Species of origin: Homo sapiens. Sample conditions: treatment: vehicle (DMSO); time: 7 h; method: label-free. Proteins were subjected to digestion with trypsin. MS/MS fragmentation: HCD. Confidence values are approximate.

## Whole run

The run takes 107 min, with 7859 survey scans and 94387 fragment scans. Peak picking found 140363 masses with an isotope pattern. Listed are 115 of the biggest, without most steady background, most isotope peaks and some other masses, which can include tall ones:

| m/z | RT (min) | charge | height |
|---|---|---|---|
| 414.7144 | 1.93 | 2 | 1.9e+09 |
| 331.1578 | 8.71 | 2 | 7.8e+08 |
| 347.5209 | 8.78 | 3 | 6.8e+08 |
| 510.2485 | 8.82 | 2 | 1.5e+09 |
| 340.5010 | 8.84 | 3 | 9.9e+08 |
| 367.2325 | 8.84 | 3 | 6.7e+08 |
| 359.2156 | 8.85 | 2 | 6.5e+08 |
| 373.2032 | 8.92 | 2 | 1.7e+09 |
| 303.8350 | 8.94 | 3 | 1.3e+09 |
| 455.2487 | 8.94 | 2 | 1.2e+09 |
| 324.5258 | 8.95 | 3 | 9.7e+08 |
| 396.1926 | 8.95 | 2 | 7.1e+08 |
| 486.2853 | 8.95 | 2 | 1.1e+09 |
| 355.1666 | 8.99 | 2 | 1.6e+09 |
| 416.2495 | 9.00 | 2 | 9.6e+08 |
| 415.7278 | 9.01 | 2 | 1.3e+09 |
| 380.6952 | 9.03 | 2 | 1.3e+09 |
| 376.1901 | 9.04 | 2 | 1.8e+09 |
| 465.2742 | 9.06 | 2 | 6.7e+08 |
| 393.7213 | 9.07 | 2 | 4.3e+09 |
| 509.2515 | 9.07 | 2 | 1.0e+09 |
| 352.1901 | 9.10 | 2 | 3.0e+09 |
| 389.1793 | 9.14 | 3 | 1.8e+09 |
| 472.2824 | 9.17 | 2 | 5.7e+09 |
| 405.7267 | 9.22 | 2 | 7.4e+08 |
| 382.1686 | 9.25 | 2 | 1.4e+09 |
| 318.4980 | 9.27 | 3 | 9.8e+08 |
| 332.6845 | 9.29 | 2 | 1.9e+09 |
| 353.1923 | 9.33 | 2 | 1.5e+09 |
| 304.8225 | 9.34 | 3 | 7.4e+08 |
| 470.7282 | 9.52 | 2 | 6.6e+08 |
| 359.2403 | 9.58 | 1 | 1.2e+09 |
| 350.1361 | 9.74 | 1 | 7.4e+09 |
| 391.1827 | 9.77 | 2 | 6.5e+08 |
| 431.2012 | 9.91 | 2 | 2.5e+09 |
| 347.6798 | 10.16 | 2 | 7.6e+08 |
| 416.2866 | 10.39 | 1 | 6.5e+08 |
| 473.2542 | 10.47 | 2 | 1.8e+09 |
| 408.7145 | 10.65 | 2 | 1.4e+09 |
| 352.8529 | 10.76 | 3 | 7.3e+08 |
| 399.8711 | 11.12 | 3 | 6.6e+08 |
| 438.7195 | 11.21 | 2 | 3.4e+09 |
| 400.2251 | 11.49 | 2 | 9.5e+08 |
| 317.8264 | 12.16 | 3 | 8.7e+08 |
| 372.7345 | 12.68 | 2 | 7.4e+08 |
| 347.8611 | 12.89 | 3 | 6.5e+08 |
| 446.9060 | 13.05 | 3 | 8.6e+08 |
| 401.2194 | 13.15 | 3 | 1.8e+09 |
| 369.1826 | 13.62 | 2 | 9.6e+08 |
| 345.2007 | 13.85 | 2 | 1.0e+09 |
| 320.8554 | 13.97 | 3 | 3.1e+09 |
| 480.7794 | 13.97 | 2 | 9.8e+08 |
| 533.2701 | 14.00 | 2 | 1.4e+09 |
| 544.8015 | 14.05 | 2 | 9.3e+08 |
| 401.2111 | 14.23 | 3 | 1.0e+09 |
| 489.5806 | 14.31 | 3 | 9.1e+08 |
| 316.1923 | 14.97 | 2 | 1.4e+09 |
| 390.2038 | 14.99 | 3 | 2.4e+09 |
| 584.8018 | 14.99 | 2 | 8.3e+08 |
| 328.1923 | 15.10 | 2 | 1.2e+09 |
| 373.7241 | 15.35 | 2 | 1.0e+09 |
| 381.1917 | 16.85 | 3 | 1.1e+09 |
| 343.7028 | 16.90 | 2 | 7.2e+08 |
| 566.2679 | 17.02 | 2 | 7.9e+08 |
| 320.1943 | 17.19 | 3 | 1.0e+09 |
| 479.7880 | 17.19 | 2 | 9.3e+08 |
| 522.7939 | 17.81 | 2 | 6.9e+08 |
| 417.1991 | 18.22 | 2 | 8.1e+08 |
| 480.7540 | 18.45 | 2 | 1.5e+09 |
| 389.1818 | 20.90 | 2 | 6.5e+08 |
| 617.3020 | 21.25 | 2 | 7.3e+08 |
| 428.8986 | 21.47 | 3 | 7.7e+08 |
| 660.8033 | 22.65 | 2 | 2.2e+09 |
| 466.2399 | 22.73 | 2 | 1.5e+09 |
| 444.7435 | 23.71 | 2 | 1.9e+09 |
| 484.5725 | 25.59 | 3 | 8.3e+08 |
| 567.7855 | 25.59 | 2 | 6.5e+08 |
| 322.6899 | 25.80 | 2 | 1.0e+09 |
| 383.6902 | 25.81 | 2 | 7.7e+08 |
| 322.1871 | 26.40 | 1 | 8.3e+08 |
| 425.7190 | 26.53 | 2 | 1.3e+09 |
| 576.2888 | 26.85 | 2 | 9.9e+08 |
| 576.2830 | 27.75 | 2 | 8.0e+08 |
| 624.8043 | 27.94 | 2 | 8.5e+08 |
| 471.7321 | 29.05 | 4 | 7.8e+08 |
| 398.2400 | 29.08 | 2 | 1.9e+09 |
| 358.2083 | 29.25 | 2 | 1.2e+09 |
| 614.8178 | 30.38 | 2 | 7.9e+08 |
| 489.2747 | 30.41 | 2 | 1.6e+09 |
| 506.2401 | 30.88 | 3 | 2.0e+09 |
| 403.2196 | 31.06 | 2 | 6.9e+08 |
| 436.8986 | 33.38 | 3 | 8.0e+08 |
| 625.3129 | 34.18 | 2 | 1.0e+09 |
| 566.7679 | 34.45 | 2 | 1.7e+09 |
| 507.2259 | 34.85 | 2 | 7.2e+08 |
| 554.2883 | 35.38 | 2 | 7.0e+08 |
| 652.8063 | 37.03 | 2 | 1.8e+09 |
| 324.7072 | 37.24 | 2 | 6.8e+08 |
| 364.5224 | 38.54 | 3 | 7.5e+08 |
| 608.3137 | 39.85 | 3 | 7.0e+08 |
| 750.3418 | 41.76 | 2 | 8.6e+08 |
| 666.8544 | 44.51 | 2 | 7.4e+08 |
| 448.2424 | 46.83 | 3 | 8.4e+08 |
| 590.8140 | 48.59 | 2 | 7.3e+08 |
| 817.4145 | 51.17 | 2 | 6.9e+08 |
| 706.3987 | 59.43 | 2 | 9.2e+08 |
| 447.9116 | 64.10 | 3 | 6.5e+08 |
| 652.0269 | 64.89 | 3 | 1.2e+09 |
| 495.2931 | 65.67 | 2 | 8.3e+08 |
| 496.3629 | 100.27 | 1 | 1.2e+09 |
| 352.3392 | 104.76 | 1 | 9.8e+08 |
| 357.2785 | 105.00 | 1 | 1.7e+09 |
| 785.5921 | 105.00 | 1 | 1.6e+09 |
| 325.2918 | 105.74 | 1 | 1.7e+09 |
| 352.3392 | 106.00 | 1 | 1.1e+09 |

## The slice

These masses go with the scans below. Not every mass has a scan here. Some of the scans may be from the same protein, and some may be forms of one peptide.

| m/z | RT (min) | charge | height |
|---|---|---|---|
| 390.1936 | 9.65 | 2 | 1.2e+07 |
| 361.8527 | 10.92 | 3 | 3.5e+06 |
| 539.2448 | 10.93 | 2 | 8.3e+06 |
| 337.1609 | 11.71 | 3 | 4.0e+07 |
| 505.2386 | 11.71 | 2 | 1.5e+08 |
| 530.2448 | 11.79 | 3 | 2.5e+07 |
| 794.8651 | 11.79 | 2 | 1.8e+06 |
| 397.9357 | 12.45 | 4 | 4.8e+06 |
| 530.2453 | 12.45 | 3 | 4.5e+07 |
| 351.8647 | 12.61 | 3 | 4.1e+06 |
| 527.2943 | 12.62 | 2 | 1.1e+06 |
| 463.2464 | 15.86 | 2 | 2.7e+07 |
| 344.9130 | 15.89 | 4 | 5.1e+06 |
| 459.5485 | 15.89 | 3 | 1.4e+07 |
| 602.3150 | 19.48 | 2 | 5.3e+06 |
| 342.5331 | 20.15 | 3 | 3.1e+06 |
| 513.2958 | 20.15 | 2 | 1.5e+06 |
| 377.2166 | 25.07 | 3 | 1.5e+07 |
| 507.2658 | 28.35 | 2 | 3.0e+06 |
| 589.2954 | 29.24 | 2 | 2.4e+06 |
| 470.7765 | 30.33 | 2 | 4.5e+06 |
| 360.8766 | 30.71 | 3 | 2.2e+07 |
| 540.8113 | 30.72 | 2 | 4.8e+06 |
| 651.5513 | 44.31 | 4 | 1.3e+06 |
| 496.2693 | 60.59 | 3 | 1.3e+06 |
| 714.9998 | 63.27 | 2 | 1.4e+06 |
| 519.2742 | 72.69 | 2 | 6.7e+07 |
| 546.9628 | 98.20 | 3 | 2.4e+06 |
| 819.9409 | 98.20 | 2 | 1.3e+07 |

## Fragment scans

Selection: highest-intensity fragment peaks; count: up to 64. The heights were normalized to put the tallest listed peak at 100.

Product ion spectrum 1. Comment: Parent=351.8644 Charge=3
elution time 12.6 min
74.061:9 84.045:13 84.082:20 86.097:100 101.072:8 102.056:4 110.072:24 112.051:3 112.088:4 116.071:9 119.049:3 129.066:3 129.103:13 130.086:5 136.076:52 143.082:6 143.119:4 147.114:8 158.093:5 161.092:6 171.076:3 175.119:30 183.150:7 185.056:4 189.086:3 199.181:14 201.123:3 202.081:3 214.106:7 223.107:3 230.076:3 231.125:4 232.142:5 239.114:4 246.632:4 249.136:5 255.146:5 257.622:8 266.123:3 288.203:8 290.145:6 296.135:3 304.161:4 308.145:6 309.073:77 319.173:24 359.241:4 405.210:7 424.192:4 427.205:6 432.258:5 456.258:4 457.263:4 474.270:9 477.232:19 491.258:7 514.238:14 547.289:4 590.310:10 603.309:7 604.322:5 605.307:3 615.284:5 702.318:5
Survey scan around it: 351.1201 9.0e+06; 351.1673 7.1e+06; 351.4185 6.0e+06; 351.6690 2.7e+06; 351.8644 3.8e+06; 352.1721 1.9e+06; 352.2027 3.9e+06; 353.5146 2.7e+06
Peak identities:
175.119	y1 +R
232.142	y2 +G
319.173	y3 +S
432.258	y4 +L
547.289	y5 +D
158.093	y1-NH3
249.136	b2-NH3
604.322	b5-H2O
605.307	b5-NH3
84.045	immonium Q-NH3
84.082	immonium K-NH3
86.097	immonium L/I
101.072	immonium Q
110.072	immonium H
112.088	immonium R-NH3
Peptide call: KHLQDLSGR
Probability correct: 99%
Runners-up: none
From: Alpha-2-macroglobulin receptor-associated protein (LRPAP1, P30533)
Probable co-eluting peptide: GTHQLYSTSHDR, charge 4, m/z 351.17; its peaks: y2 290.145, b3 296.135, b4 424.192, y3 427.205, y4 514.238, y5 615.284, y6 702.318

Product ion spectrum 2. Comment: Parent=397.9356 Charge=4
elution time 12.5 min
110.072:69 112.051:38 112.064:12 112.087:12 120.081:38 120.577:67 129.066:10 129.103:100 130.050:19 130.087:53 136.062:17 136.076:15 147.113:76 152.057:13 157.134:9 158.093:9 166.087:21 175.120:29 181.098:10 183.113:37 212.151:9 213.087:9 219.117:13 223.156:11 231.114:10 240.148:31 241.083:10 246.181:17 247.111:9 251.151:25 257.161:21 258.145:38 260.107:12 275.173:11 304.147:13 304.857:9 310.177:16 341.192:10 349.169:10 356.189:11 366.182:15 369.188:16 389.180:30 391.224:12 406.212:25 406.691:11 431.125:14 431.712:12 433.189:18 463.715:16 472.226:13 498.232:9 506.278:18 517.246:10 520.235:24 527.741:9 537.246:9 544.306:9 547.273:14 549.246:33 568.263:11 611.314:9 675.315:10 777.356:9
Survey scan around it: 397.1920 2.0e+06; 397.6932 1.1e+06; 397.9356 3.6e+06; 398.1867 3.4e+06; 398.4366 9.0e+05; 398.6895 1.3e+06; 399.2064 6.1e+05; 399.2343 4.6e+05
Peak identities:
147.113	y1 +K
275.173	y2 +Q
406.212	y3 +M
777.356	y6 +NQE
389.180	y6++
304.147	b2 +RM(+15.99)
433.189	b3 +E
675.315	b5 +EL
406.691	b6++ +H
463.715	b7++ +N
527.741	b8++ +Q
129.103	y1-H2O
130.087	y1-NH3
257.161	y2-H2O
258.145	y2-NH3
517.246	y4-H2O
240.148	b2-CH4SO
369.188	b3-CH4SO
498.232	b4-CH4SO
611.314	b5-CH4SO
110.072	immonium H
112.087	immonium R-NH3
Peptide call: RM(+15.99)EELHNQEMQK
Probability correct: 99%
Runners-up: none
From: Splicing factor, proline- and glutamine-rich (SFPQ, P23246)

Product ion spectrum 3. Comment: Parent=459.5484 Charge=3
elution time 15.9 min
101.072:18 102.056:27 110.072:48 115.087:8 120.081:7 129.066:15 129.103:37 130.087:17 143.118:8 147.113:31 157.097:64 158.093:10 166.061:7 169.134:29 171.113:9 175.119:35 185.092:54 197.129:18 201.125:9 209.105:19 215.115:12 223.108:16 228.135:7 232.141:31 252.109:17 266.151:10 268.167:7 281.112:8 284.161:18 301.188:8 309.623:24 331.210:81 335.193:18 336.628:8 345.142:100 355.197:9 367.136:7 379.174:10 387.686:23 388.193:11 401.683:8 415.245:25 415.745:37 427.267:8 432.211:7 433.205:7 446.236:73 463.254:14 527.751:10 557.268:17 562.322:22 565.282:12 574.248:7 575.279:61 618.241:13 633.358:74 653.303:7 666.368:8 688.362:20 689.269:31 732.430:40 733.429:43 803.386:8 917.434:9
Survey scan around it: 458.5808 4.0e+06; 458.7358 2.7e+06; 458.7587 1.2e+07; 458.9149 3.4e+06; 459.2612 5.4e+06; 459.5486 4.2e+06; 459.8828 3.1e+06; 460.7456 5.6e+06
Peak identities:
175.119	y1 +R
232.141	y2 +G
331.210	y3 +V
446.236	y4 +D
575.279	y5 +E
688.362	y6 +L
803.386	y7 +D
917.434	y8 +N
527.751	y9++ +H
653.303	y12++ +GGH
129.066	b2 +AG
574.248	b6
689.269	b7 +D
345.142	b7++
401.683	b8++ +L
215.115	y2-NH3
557.268	y5-H2O
336.628	b7-NH3++
101.072	a2
158.093	a3
129.103	int. VG-CO
157.097	int. VG
252.109	int. HN
367.136	int. HND
102.056	immonium E
110.072	immonium H
Peptide call: AGGHHNDLEDVGR
Probability correct: 99%
Runners-up: none
From: Alanine--tRNA ligase, mitochondrial (AARS2, Q5JTZ9)
Probable co-eluting peptide: SPVAVQSTK, charge 2, m/z 458.76; its peaks: y1 147.113, b2 185.092, b3 284.161, y3 335.193, b4 355.197, y4 463.254, y5 562.322, y6 633.358, y7 732.430

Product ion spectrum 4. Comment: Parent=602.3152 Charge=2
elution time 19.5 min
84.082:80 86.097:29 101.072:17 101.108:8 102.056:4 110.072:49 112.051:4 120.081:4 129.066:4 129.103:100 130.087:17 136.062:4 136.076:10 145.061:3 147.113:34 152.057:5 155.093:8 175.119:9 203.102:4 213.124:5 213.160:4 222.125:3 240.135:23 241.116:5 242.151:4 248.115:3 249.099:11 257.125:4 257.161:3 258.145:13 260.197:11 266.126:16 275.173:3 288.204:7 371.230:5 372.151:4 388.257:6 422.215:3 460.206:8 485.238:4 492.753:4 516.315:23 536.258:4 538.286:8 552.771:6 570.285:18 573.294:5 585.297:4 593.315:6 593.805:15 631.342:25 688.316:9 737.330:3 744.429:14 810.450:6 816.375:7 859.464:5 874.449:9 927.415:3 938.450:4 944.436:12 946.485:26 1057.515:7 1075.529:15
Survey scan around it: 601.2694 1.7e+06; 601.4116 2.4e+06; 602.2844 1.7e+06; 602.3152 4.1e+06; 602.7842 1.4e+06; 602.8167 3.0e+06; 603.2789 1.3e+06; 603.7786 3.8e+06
Peak identities:
147.113	y1 +K
260.197	y2 +L
388.257	y3 +Q
1075.529	y9
257.161	b2 +KQ
816.375	b7
944.436	b8 +Q
1057.515	b9 +L
129.103	y1-H2O
130.087	y1-NH3
371.230	y3-NH3
240.135	b2-NH3
927.415	b8-NH3
101.108	a1
593.315	prec-H2O++
593.805	prec-NH3++
84.082	immonium K-NH3
86.097	immonium L/I
101.072	immonium Q
102.056	immonium E
Peptide call: KQEEETAQLK
Probability correct: 80%
Runners-up: anything else [20%]
From: Rab GTPase-activating protein 1-like, isoform 10 (RABGAP1L, B7ZAP0), if the peptide is right

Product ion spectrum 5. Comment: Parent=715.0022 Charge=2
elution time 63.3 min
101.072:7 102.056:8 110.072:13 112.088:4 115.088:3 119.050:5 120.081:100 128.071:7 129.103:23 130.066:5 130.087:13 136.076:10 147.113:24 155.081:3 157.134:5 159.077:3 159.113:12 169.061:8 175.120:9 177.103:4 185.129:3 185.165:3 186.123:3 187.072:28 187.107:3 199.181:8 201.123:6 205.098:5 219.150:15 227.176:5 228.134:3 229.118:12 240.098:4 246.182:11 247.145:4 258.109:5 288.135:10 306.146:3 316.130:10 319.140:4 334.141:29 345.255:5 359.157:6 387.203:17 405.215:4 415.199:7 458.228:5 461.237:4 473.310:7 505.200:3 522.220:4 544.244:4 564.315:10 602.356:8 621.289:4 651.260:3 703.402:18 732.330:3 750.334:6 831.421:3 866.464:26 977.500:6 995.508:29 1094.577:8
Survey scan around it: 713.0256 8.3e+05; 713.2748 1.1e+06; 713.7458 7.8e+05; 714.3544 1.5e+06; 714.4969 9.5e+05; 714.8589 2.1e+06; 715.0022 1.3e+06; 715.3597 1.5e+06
Peak identities: no ion series assigned
Peptide call: unidentified
Several fragments fit a peptide of similar m/z: EGFVEYTEQVVK, charge 2, m/z 714.36; its peaks: y1 147.113, b2 187.072, y2 246.182, b3 334.141, y4 473.310, y6 703.402, y7 866.464, y8 995.508, y9 1094.577

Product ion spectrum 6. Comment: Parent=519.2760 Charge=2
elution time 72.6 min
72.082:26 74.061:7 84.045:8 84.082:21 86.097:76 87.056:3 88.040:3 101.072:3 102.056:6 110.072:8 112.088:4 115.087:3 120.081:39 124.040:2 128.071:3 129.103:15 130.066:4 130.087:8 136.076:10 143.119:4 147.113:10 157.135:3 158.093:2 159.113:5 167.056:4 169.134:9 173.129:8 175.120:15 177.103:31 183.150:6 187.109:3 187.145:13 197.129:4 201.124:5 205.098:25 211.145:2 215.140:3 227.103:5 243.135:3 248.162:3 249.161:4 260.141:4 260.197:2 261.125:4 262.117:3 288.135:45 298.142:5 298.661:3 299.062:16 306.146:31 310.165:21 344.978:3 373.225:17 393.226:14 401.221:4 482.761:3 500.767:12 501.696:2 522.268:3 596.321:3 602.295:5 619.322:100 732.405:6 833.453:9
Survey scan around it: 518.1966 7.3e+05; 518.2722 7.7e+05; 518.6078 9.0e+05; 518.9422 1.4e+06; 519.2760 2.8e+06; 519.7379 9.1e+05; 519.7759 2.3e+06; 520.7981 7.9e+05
Peak identities:
175.120	y1 +R
393.226	y3 +AF
522.268	y4 +E
619.322	y5 +P
310.165	y5++
732.405	y6 +I
833.453	y7 +T
205.098	b2 +GF
306.146	b3 +T
158.093	y1-NH3
602.295	y5-NH3
288.135	b3-H2O
401.221	b4-H2O
177.103	a2
183.150	int. IP-CO
187.145	int. TI-CO
197.129	int. TI-H2O
211.145	int. IP
215.140	int. TI
227.103	int. PE
298.142	int. PEA
74.061	immonium T
84.045	immonium E-H2O
86.097	immonium L/I
102.056	immonium E
112.088	immonium R-NH3
120.081	immonium F
Peptide call: GFTIPEAFR
Probability correct: 99%
Runners-up: none
From: Chloride intracellular channel protein 1 (CLIC1, O00299)

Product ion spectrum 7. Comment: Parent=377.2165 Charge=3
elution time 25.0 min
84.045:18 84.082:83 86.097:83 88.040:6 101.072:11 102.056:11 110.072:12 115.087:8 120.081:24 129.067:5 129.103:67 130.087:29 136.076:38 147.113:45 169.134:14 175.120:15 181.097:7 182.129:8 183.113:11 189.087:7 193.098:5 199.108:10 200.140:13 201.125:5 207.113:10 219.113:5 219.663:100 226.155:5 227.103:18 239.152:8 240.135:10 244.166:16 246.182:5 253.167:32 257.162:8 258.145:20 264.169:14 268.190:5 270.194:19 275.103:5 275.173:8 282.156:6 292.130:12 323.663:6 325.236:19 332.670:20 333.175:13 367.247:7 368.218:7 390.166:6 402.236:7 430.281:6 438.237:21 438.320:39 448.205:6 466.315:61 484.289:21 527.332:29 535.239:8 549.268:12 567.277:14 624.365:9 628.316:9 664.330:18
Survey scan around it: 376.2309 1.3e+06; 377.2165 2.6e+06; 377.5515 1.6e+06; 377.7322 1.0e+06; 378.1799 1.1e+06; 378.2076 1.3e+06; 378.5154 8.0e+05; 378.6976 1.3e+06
Peak identities:
147.113	y1 +K
275.173	y2 +Q
438.237	y3 +Y
567.277	y4 +E
664.330	y5 +P
332.670	y5++
270.194	b2 +IR
367.247	b3 +P
466.315	b4 +V
129.103	y1-H2O
130.087	y1-NH3
257.162	y2-H2O
258.145	y2-NH3
549.268	y4-H2O
323.663	y5-H2O++
253.167	b2-NH3
175.120	b3-H2O++
438.320	a4
390.166	int. PEY
84.045	immonium E-H2O
84.082	immonium K-NH3
86.097	immonium L/I
101.072	immonium Q
102.056	immonium E
136.076	immonium Y
Peptide call: IRPVPEYQK
Probability correct: 99%
Runners-up: none
From: Alkyldihydroxyacetonephosphate synthase, peroxisomal (AGPS, O00116)

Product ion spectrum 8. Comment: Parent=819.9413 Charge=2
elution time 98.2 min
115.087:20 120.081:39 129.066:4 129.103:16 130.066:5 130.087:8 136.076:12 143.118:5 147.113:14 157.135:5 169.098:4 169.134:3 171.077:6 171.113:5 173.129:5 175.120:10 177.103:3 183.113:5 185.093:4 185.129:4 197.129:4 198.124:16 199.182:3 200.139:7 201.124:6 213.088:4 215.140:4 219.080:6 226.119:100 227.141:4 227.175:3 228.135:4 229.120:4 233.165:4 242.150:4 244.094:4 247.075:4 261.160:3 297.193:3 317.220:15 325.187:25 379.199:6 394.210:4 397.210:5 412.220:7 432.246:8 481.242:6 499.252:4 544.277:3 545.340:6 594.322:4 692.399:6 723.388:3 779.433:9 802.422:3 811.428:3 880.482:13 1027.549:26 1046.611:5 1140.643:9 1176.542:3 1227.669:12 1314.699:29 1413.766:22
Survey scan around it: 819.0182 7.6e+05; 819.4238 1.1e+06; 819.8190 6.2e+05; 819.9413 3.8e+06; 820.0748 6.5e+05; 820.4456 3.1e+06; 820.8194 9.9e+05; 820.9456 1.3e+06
Peak identities:
147.113	y1 +K
317.220	y3 +GL
432.246	y4 +D
692.399	y6 +FL
779.433	y7 +S
880.482	y8 +T
1027.549	y9 +F
1140.643	y10 +I
1227.669	y11 +S
1314.699	y12 +S
1413.766	y13 +V
226.119	b2 +PQ
325.187	b3 +V
412.220	b4 +S
499.252	b5 +S
129.103	y1-H2O
130.087	y1-NH3
394.210	b4-H2O
481.242	b5-H2O
594.322	b6-H2O
198.124	a2
297.193	a3
811.428	prec-NH3++
143.118	int. GL-CO
171.113	int. GL
173.129	int. SI-CO
183.113	int. SI-H2O
200.139	int. QV-CO
201.124	int. SI
228.135	int. QV
229.120	int. LD
233.165	int. IF-CO
261.160	int. IF
120.081	immonium F
Peptide call: PQVSSIFTSFLDGLK
Probability correct: 99%
Runners-up: none
From: Alkyldihydroxyacetonephosphate synthase, peroxisomal (AGPS, O00116)

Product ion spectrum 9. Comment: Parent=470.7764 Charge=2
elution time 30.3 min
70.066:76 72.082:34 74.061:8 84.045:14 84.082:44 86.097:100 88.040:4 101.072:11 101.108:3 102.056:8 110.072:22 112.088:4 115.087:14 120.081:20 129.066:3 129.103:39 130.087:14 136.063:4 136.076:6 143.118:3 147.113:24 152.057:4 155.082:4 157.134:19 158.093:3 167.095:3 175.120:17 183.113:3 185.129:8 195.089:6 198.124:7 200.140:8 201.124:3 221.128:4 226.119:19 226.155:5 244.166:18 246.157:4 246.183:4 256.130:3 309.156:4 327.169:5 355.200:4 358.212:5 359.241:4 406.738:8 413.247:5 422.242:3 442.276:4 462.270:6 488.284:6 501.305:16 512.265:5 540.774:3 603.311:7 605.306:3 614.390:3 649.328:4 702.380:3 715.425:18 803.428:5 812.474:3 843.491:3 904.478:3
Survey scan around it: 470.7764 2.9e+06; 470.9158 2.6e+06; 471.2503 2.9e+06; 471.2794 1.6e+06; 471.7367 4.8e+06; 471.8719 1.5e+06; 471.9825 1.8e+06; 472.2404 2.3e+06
Peak identities:
147.113	y1 +K
246.183	y2 +V
501.305	y5 +PSA
614.390	y6 +L
715.425	y7 +T
843.491	y8 +Q
422.242	y8++
226.119	b2 +PQ
327.169	b3 +T
129.103	y1-H2O
130.087	y1-NH3
413.247	y8-H2O++
309.156	b3-H2O
198.124	a2
462.270	prec-NH3++
256.130	int. PSA
355.200	int. PSAV
70.066	immonium P
72.082	immonium V
74.061	immonium T
84.045	immonium Q-NH3
84.082	immonium K-NH3
86.097	immonium L/I
101.072	immonium Q
101.108	immonium K
Peptide call: PQTLPSAVK
Probability correct: 99%
Runners-up: none
From: Nuclear inhibitor of protein phosphatase 1 (PPP1R8, Q12972)

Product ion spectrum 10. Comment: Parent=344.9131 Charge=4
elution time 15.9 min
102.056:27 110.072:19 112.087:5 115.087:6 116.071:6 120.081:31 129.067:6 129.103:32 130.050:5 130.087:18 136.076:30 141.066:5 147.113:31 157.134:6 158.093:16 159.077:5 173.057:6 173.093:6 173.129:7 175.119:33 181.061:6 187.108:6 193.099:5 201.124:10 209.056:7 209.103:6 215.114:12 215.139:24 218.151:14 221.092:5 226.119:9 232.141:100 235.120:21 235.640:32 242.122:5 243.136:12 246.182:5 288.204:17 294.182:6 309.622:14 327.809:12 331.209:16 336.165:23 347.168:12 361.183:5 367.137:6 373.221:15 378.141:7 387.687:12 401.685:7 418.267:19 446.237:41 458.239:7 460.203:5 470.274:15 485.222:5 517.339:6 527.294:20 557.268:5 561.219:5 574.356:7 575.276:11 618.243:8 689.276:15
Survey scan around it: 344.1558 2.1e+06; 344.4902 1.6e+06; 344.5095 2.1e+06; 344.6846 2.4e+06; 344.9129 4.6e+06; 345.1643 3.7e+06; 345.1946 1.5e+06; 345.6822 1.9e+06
The same neutral mass as scan 3, in a different charge state and at about the same time. The peaks in common include that scan's b2, b7, b8++, y1, y2, y3, y4 and y5.
Peak identities:
175.119	y1 +R
232.141	y2 +G
331.209	y3 +V
446.237	y4 +D
575.276	y5 +E
129.067	b2 +AG
460.203	b5 +GHH
689.276	b7 +ND
401.685	b8++ +L
215.114	y2-NH3
557.268	y5-H2O
158.093	a3
367.137	int. HND
102.056	immonium E
110.072	immonium H
112.087	immonium R-NH3
Peptide call: AGGHHNDLEDVGR
Probability correct: 99%
Runners-up: none
From: Alanine--tRNA ligase, mitochondrial (AARS2, Q5JTZ9)

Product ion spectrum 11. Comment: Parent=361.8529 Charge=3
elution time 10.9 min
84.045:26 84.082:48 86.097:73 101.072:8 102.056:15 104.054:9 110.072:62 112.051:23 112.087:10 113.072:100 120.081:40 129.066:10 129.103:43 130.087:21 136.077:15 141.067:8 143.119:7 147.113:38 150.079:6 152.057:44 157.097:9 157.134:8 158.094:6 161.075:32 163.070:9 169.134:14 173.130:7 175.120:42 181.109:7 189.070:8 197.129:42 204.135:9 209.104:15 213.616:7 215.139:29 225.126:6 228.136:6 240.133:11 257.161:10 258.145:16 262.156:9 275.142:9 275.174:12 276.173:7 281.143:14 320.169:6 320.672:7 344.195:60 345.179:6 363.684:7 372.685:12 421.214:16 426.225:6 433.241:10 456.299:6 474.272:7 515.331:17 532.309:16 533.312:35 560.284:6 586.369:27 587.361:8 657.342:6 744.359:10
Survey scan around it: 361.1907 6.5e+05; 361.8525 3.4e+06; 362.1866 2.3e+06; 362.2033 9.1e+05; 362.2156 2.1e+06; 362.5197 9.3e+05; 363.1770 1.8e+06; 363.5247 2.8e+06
Peak identities:
147.113	y1 +K
433.241	y4 +TNA
657.342	y6 +SH
744.359	y7 +S
372.685	y7++
421.214	y8++ +P
281.143	y8+++
129.103	y1-H2O
130.087	y1-NH3
320.169	y6-H2O++
363.684	y7-H2O++
225.126	b2-H2O
102.056	a1
215.139	a2
84.045	immonium E-H2O
84.082	immonium K-NH3
86.097	immonium L/I
110.072	immonium H
Peptide call: ELPSSHTNAK
Probability correct: 99%
Runners-up: none
From: FAST kinase domain-containing protein 2, mitochondrial (FASTKD2, Q9NYY8)

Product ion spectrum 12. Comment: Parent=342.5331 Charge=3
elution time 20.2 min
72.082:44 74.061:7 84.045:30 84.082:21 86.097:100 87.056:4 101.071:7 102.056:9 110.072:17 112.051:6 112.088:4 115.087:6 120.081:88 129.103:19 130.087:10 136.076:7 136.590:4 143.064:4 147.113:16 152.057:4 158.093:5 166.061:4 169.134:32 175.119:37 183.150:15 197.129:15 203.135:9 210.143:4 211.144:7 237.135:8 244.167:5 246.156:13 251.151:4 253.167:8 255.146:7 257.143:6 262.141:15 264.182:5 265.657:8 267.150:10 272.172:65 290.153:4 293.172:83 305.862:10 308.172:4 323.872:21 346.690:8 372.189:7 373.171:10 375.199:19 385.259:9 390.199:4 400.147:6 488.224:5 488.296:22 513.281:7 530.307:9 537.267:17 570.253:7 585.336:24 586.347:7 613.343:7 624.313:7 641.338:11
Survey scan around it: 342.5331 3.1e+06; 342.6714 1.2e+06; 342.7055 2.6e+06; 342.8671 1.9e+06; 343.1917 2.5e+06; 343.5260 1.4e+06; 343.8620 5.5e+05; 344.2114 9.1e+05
Peak identities:
175.119	y1 +R
272.172	y2 +P
136.590	y2++
385.259	y3 +L
513.281	b4
257.143	b4++
641.338	b5 +Q
158.093	y1-NH3
255.146	y2-NH3
253.167	b2-NH3
624.313	b5-NH3
613.343	a5
84.045	immonium E-H2O
86.097	immonium L/I
87.056	immonium N
101.071	immonium Q
102.056	immonium E
112.088	immonium R-NH3
Peptide call: LRENQLPR
Probability correct: 98%
Runners-up: none
From: DNA-directed RNA polymerases I, II, and III subunit RPABC1 (POLR2E, P19388)

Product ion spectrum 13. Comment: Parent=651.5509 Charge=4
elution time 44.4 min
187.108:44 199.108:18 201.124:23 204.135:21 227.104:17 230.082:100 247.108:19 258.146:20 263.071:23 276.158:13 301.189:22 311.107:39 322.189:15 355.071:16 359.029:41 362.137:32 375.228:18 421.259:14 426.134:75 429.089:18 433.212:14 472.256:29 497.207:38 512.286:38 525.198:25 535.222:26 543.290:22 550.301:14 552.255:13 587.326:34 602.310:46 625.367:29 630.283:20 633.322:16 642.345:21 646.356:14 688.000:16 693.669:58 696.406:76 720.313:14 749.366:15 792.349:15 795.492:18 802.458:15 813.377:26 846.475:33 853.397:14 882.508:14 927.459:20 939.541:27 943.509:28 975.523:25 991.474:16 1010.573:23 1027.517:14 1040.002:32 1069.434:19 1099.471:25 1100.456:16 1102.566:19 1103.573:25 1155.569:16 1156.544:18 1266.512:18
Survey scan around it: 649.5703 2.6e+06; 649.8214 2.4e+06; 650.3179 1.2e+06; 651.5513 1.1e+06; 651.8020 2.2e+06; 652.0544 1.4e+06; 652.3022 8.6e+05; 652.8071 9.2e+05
Peak identities:
276.158	y2 +EK
375.228	y3 +V
512.286	y4 +H
625.367	y5 +L
696.406	y6 +A
882.508	y8 +SV
939.541	y9 +G
1010.573	y10 +A
991.474	y18++
1040.002	y19++ +P
693.669	y19+++
311.107	b2 +YM(+15.99)
426.134	b3 +D
525.198	b4 +V
258.146	y2-H2O
247.108	b2-CH4SO
362.137	b3-CH4SO
497.207	a4
322.189	int. ALH
421.259	int. VALH
720.313	int. PENNQH
Peptide call: YM(+15.99)DVPENNQHGYEAGSVALHVEK
Probability correct: 99%
Runners-up: none
From: Dipeptidyl peptidase 9 (DPP9, Q86TI2)

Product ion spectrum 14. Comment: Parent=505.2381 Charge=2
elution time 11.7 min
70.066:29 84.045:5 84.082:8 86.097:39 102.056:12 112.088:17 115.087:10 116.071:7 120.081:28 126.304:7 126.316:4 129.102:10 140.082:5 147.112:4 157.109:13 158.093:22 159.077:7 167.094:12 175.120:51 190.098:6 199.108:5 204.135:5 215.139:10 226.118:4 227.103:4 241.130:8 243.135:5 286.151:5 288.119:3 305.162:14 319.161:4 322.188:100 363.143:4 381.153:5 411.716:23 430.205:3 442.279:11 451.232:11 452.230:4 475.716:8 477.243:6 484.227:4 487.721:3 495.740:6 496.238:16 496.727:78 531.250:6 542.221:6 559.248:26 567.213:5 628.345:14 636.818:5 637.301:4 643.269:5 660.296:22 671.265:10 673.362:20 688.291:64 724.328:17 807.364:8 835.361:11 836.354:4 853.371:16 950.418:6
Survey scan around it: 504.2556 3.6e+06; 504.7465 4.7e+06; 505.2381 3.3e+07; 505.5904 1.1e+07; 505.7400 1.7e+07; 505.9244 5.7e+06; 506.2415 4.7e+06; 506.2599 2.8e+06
Peak identities:
175.120	y1 +R
322.188	y2 +F
451.232	y3 +E
637.301	y5 +GE
724.328	y6 +S
853.371	y7 +E
286.151	b2 +RE
430.205	b4 +SG
559.248	b5 +E
688.291	b6 +E
835.361	b7 +F
157.109	y1-H2O
158.093	y1-NH3
305.162	y2-NH3
542.221	b5-NH3
671.265	b6-NH3
531.250	a5
660.296	a6
807.364	a7
496.238	prec-H2O++
496.727	prec-NH3++
84.045	immonium E-H2O
102.056	immonium E
112.088	immonium R-NH3
120.081	immonium F
Peptide call: RESGEEFR
Probability correct: 99%
Runners-up: none
From: Alpha-2-macroglobulin receptor-associated protein (LRPAP1, P30533)

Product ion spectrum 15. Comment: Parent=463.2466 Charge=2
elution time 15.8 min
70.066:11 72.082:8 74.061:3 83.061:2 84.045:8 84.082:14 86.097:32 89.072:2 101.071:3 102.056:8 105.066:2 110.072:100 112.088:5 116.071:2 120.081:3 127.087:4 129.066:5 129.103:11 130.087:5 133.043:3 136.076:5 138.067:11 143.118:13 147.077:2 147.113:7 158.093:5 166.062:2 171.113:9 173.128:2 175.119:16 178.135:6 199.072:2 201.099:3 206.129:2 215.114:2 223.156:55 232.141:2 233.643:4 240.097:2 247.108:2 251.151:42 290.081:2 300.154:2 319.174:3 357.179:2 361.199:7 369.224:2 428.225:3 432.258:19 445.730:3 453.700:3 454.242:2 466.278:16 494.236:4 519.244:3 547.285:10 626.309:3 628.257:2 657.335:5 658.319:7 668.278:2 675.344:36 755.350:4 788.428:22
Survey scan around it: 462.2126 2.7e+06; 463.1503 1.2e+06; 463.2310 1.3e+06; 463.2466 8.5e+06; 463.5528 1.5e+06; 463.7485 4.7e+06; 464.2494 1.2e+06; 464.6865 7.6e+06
Compared with scan 1, this peptide measures about 128.09 Da lighter. The peaks in common include that scan's y1, y2, y3, y4 and y5.
Peak identities:
175.119	y1 +R
232.141	y2 +G
319.174	y3 +S
432.258	y4 +L
547.285	y5 +D
675.344	y6 +Q
788.428	y7 +L
251.151	b2 +HL
494.236	b4 +QD
158.093	y1-NH3
215.114	y2-NH3
657.335	y6-H2O
658.319	y6-NH3
361.199	b3-H2O
223.156	a2
454.242	prec-H2O++
357.179	int. LQD
84.045	immonium Q-NH3
86.097	immonium L/I
101.071	immonium Q
110.072	immonium H
112.088	immonium R-NH3
Peptide call: HLQDLSGR
Probability correct: 99%
Runners-up: none
From: Alpha-2-macroglobulin receptor-associated protein (LRPAP1, P30533)
Probable co-eluting peptide: AVEC(+57.02)PPPR, charge 2, m/z 463.23; its peaks: b2 171.113, b3 300.154, y3 369.224, y4 466.278, y5 626.309, y6 755.350

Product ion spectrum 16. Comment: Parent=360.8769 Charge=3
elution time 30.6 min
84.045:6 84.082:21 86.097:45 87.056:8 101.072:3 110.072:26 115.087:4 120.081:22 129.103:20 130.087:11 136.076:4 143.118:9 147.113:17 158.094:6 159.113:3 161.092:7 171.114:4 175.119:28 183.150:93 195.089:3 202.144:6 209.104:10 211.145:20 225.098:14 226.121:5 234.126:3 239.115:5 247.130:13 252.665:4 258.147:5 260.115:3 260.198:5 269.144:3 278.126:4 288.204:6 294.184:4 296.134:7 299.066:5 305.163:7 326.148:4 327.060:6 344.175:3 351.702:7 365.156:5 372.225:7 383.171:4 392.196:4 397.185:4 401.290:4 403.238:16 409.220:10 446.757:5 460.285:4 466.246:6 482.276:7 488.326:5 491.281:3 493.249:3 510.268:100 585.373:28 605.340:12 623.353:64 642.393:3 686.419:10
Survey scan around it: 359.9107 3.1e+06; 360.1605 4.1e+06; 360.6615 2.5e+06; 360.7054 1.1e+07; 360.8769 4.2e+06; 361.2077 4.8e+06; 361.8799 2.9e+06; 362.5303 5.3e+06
Peak identities:
175.119	y1 +R
288.204	y2 +L
401.290	y3 +L
488.326	y4 +S
585.373	y5 +P
686.419	y6 +T
491.281	y9++ +ASH
171.114	b2 +VA
258.147	b3 +S
158.094	y1-NH3
403.238	y7-H2O++
446.757	y8-H2O++
482.276	y9-H2O++
143.118	a2
278.126	int. ASH-H2O
296.134	int. ASH
326.148	int. SHT
397.185	int. ASHT
86.097	immonium L/I
110.072	immonium H
Peptide call: VASHTPSLLR
Probability correct: 99%
Runners-up: none
From: BH3-interacting domain death agonist (BID, P55957)

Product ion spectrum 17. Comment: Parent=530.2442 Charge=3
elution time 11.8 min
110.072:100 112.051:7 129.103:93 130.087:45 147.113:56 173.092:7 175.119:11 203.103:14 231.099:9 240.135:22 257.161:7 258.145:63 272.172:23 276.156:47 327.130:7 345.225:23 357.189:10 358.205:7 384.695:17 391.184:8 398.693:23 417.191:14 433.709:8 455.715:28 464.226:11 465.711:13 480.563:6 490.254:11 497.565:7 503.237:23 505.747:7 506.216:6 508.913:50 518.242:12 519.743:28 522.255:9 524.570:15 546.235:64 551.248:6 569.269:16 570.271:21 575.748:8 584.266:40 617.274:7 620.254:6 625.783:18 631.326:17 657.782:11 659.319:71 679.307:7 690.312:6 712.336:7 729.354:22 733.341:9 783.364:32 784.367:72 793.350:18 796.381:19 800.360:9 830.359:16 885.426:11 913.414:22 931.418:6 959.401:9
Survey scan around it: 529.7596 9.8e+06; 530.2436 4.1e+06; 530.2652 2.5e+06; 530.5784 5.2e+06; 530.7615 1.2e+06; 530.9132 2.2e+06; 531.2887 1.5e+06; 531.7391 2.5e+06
Peak identities:
147.113	y1 +K
551.248	y4 +EM(+15.99)Q
679.307	y5 +Q
793.350	y6 +N
465.711	y7++ +H
522.255	y8++ +L
417.191	b3 +RME
546.235	b4 +E
659.319	b5 +L
796.381	b6 +H
398.693	b6++
455.715	b7++ +N
519.743	b8++ +Q
584.266	b9++ +E
657.782	b10++ +M(+15.99)
129.103	y1-H2O
130.087	y1-NH3
257.161	y2-H2O
258.145	y2-NH3
729.354	y6-CH4SO
433.709	y7-CH4SO++
575.748	b9-NH3++
518.242	a4
631.326	a5
508.913	prec-CH4SO+++
524.570	prec-NH3+++
110.072	immonium H
Peptide call: RMEELHNQEM(+15.99)QK
Probability correct: 99%
Runners-up: none
From: Splicing factor, proline- and glutamine-rich (SFPQ, P23246)
Probable co-eluting peptide: AERPDVDEK, charge 2, m/z 529.76; its peaks: y2 276.156, b3 357.189, y3 391.184, y4 490.254, b5 569.269, b7 783.364

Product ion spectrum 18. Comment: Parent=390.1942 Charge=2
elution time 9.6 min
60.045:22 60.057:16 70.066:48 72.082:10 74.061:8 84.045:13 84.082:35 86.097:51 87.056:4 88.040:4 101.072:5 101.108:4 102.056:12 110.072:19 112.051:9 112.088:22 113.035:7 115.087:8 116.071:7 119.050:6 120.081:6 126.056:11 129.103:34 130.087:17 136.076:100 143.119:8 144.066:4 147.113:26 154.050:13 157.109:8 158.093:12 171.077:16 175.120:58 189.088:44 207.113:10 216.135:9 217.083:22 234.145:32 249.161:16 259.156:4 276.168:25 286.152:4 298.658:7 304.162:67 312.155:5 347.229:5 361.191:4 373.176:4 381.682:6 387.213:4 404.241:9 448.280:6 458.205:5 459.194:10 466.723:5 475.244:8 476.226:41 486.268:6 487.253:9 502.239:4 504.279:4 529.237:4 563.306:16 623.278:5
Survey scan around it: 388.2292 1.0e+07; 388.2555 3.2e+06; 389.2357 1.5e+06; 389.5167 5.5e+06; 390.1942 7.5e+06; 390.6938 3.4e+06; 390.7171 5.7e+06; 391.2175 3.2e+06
Peak identities:
147.113	y1 +K
234.145	y2 +S
347.229	y3 +I
448.280	y4 +T
563.306	y5 +D
217.083	b2 +SE
129.103	y1-H2O
130.087	y1-NH3
216.135	y2-H2O
60.045	a1
189.088	a2
381.682	prec-NH3++
74.061	immonium T
84.045	immonium E-H2O
84.082	immonium K-NH3
86.097	immonium L/I
88.040	immonium D
101.108	immonium K
102.056	immonium E
Peptide call: SEDTISK
Probability correct: 98%
Runners-up: none
From: Gamma-interferon-inducible protein 16 (IFI16, Q16666) (or a close relative)

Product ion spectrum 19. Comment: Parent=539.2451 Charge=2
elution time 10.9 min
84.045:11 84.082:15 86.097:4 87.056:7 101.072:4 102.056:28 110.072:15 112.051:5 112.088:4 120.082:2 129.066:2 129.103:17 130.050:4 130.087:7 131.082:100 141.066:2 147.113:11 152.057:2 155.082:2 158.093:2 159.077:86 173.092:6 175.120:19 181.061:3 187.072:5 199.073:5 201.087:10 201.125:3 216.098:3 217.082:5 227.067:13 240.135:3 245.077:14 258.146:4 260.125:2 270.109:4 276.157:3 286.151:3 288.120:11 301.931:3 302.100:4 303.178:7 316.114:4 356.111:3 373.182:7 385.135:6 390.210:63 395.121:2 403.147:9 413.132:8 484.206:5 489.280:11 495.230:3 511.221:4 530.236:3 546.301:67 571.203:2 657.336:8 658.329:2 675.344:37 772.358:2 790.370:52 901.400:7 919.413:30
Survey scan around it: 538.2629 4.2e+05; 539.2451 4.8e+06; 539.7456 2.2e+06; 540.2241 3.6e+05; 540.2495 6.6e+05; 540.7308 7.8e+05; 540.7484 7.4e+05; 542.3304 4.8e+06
Peak identities:
175.120	y1 +R
303.178	y2 +Q
390.210	y3 +S
489.280	y4 +V
546.301	y5 +G
675.344	y6 +E
790.370	y7 +D
919.413	y8 +E
159.077	b2 +SA
288.120	b3 +E
403.147	b4 +D
158.093	y1-NH3
286.151	y2-NH3
373.182	y3-NH3
657.336	y6-H2O
772.358	y7-H2O
901.400	y8-H2O
141.066	b2-H2O
270.109	b3-H2O
385.135	b4-H2O
571.203	b6-H2O
131.082	a2
260.125	a3
530.236	prec-H2O++
173.092	int. AE-CO
187.072	int. EG
201.087	int. AE
216.098	int. SQ
217.082	int. ED-CO
227.067	int. ED-H2O
245.077	int. ED
302.100	int. DEG
316.114	int. AED
84.045	immonium E-H2O
101.072	immonium Q
102.056	immonium E
112.088	immonium R-NH3
Peptide call: SAEDEGVSQR
Probability correct: 99%
Runners-up: none
From: Chloride intracellular channel protein 1 (CLIC1, O00299)

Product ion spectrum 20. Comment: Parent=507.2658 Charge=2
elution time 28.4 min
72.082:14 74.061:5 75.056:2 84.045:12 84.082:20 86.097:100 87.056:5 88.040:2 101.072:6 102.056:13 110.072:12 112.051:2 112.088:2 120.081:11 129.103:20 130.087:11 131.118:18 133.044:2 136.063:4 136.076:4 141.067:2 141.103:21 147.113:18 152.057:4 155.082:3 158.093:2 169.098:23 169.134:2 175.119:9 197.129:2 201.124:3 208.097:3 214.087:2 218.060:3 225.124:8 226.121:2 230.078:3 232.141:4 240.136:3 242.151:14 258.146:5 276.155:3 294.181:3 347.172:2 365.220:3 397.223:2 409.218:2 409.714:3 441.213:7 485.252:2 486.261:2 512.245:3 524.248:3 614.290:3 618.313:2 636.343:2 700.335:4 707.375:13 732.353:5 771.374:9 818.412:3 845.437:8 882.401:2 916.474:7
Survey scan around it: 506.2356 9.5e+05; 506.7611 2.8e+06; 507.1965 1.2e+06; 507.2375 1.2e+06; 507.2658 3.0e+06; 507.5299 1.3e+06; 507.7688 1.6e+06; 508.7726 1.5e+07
Peak identities:
147.113	y1 +K
276.155	y2 +E
618.313	y5 +DNL
732.353	y6 +N
845.437	y7 +L
916.474	y8 +A
169.098	b2 +PA
129.103	y1-H2O
130.087	y1-NH3
258.146	y2-H2O
486.261	y4-NH3
141.103	a2
230.078	int. ND
84.045	immonium E-H2O
84.082	immonium K-NH3
86.097	immonium L/I
87.056	immonium N
88.040	immonium D
102.056	immonium E
Peptide call: PALNDNLEK
Probability correct: 99%
Runners-up: none
From: Chloride intracellular channel protein 1 (CLIC1, O00299)

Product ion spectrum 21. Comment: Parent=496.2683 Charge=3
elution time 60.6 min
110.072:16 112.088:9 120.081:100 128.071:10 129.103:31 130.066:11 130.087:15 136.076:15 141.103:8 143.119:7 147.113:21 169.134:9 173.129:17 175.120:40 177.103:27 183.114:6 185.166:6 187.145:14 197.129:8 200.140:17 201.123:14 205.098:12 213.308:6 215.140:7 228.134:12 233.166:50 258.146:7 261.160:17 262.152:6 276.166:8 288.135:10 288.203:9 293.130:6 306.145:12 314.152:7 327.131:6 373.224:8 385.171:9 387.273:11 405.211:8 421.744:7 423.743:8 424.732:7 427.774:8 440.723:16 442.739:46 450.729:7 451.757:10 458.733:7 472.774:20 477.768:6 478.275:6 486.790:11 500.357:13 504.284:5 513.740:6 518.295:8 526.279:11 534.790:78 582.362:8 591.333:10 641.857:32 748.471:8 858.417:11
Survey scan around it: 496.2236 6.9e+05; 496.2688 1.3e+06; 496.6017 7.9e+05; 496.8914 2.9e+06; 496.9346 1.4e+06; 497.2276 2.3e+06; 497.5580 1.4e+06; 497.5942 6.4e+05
Against scan 6, this peptide measures about 449.25 Da heavier. Shared peaks include scan 6's b2, b3 and y1. Shifted by that mass, divided by the ion's charge: that scan's y5++ to 534.790 (y9++ here).
Peak identities:
175.120	y1 +R
421.744	y7++
534.790	y9++ +PE
591.333	y10++ +I
641.857	y11++ +T
205.098	b2 +GF
306.145	b3 +T
526.279	y9-NH3++
288.135	b3-H2O
177.103	a2
110.072	immonium H
112.088	immonium R-NH3
120.081	immonium F
Peptide call: GFTIPEAFRGVHR
Probability correct: 80%
Runners-up: anything else [20%]
From: Chloride intracellular channel protein 1 (CLIC1, O00299), if the peptide is right

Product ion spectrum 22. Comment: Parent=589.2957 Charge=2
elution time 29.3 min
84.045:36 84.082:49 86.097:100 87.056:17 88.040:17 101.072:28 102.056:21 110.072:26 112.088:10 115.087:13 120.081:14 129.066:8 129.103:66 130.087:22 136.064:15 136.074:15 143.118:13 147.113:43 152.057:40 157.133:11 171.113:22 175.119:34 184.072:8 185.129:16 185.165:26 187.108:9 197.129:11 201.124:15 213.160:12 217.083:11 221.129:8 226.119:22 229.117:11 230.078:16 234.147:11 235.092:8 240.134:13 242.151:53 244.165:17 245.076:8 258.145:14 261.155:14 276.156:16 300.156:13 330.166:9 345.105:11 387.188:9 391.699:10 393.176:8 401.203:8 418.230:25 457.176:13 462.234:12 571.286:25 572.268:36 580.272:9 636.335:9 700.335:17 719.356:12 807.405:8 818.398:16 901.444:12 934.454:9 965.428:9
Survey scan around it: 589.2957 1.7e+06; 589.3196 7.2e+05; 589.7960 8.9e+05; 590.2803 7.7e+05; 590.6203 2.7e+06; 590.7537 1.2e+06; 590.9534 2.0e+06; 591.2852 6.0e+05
Peak identities:
175.119	y1 +R
462.234	y4 +SEA
818.398	y7 +DQI
965.428	y8 +M(+15.99)
213.160	b2 +LV
901.444	y8-CH4SO
185.165	a2
84.045	immonium E-H2O
86.097	immonium L/I
88.040	immonium D
101.072	immonium Q
102.056	immonium E
112.088	immonium R-NH3
Peptide call: LVM(+15.99)DQISEAR
Probability correct: 90%
Runners-up: none
From: Histone deacetylase complex subunit SAP130 (SAP130, Q9H0E3)

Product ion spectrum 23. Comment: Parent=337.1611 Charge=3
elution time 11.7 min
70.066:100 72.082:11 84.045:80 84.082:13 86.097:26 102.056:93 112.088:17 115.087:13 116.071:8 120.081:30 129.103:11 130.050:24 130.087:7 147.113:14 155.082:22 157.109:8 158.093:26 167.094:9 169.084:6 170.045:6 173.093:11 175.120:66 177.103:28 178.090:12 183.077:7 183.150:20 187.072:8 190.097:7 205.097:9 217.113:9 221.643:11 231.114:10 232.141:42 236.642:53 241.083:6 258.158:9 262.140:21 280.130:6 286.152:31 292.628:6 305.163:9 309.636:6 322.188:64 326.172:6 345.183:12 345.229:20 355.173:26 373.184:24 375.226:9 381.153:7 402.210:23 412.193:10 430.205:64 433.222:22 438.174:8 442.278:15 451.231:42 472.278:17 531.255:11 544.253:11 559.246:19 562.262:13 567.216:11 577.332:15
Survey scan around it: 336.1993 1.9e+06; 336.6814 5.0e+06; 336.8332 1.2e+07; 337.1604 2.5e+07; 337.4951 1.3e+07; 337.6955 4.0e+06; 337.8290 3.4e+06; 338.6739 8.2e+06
The same neutral mass as scan 14, at another charge and at about the same time. Shared peaks include that scan's b2, b4, b5, y1, y2 and y3.
Peak identities:
175.120	y1 +R
322.188	y2 +F
451.231	y3 +E
286.152	b2 +RE
373.184	b3 +S
430.205	b4 +G
559.246	b5 +E
280.130	b5++
157.109	y1-H2O
158.093	y1-NH3
305.163	y2-NH3
433.222	y3-H2O
217.113	y3-H2O++
562.262	y4-H2O
355.173	b3-H2O
178.090	b3-H2O++
412.193	b4-H2O
258.158	a2
402.210	a4
531.255	a5
84.045	immonium E-H2O
102.056	immonium E
112.088	immonium R-NH3
120.081	immonium F
Peptide call: RESGEEFR
Probability correct: 99%
Runners-up: none
From: Alpha-2-macroglobulin receptor-associated protein (LRPAP1, P30533)

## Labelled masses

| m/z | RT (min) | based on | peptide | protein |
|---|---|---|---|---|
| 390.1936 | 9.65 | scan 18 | SEDTISK | IFI16 (or a close relative) |
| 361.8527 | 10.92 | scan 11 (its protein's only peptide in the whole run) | ELPSSHTNAK | FASTKD2 (rests on one peptide) |
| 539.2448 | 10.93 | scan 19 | SAEDEGVSQR | CLIC1 |
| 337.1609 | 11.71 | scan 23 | RESGEEFR | LRPAP1 |
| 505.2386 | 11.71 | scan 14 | RESGEEFR | LRPAP1 |
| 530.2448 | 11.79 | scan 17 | RMEELHNQEM(+15.99)QK | SFPQ |
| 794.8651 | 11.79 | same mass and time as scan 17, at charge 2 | RMEELHNQEM(+15.99)QK | SFPQ |
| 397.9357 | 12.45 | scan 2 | RM(+15.99)EELHNQEMQK | SFPQ |
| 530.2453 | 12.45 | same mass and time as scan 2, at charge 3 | RM(+15.99)EELHNQEMQK | SFPQ |
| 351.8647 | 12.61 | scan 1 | KHLQDLSGR | LRPAP1 |
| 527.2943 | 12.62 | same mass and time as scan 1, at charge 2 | KHLQDLSGR | LRPAP1 |
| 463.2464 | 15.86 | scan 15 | HLQDLSGR | LRPAP1 |
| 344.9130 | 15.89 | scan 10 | AGGHHNDLEDVGR | AARS2 |
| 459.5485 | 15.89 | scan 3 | AGGHHNDLEDVGR | AARS2 |
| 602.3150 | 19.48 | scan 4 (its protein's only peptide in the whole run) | KQEEETAQLK (uncertain) | RABGAP1L, if the peptide is right (rests on one peptide) |
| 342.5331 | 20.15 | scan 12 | LRENQLPR | POLR2E |
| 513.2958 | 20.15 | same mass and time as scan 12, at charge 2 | LRENQLPR | POLR2E |
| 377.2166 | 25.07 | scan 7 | IRPVPEYQK | AGPS |
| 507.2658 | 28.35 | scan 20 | PALNDNLEK | CLIC1 |
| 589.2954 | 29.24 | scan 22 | LVM(+15.99)DQISEAR | SAP130 |
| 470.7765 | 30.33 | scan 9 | PQTLPSAVK | PPP1R8 |
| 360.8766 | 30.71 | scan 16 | VASHTPSLLR | BID |
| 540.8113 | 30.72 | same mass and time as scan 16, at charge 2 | VASHTPSLLR | BID |
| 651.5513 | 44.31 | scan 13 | YM(+15.99)DVPENNQHGYEAGSVALHVEK | DPP9 |
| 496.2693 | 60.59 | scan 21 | GFTIPEAFRGVHR (uncertain) | CLIC1, if the peptide is right |
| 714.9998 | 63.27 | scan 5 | unassigned | - |
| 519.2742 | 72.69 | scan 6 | GFTIPEAFR | CLIC1 |
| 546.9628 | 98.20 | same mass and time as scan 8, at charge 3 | PQVSSIFTSFLDGLK | AGPS |
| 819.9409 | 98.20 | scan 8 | PQVSSIFTSFLDGLK | AGPS |

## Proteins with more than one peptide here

- Scans 1, 14, 15 and 23: 3 peptides of Alpha-2-macroglobulin receptor-associated protein (LRPAP1, P30533). These scans cover residues 48-55 and 340-348 of its 357 residues.
- Scans 6, 19 and 20: 3 peptides of Chloride intracellular channel protein 1 (CLIC1, O00299). These scans cover residues 123-131, 156-165 and 196-204 of its 241 residues. Scan 21 may belong here too.
- Scans 7 and 8: 2 peptides of Alkyldihydroxyacetonephosphate synthase, peroxisomal (AGPS, O00116). These scans cover residues 381-389 and 434-448 of its 658 residues.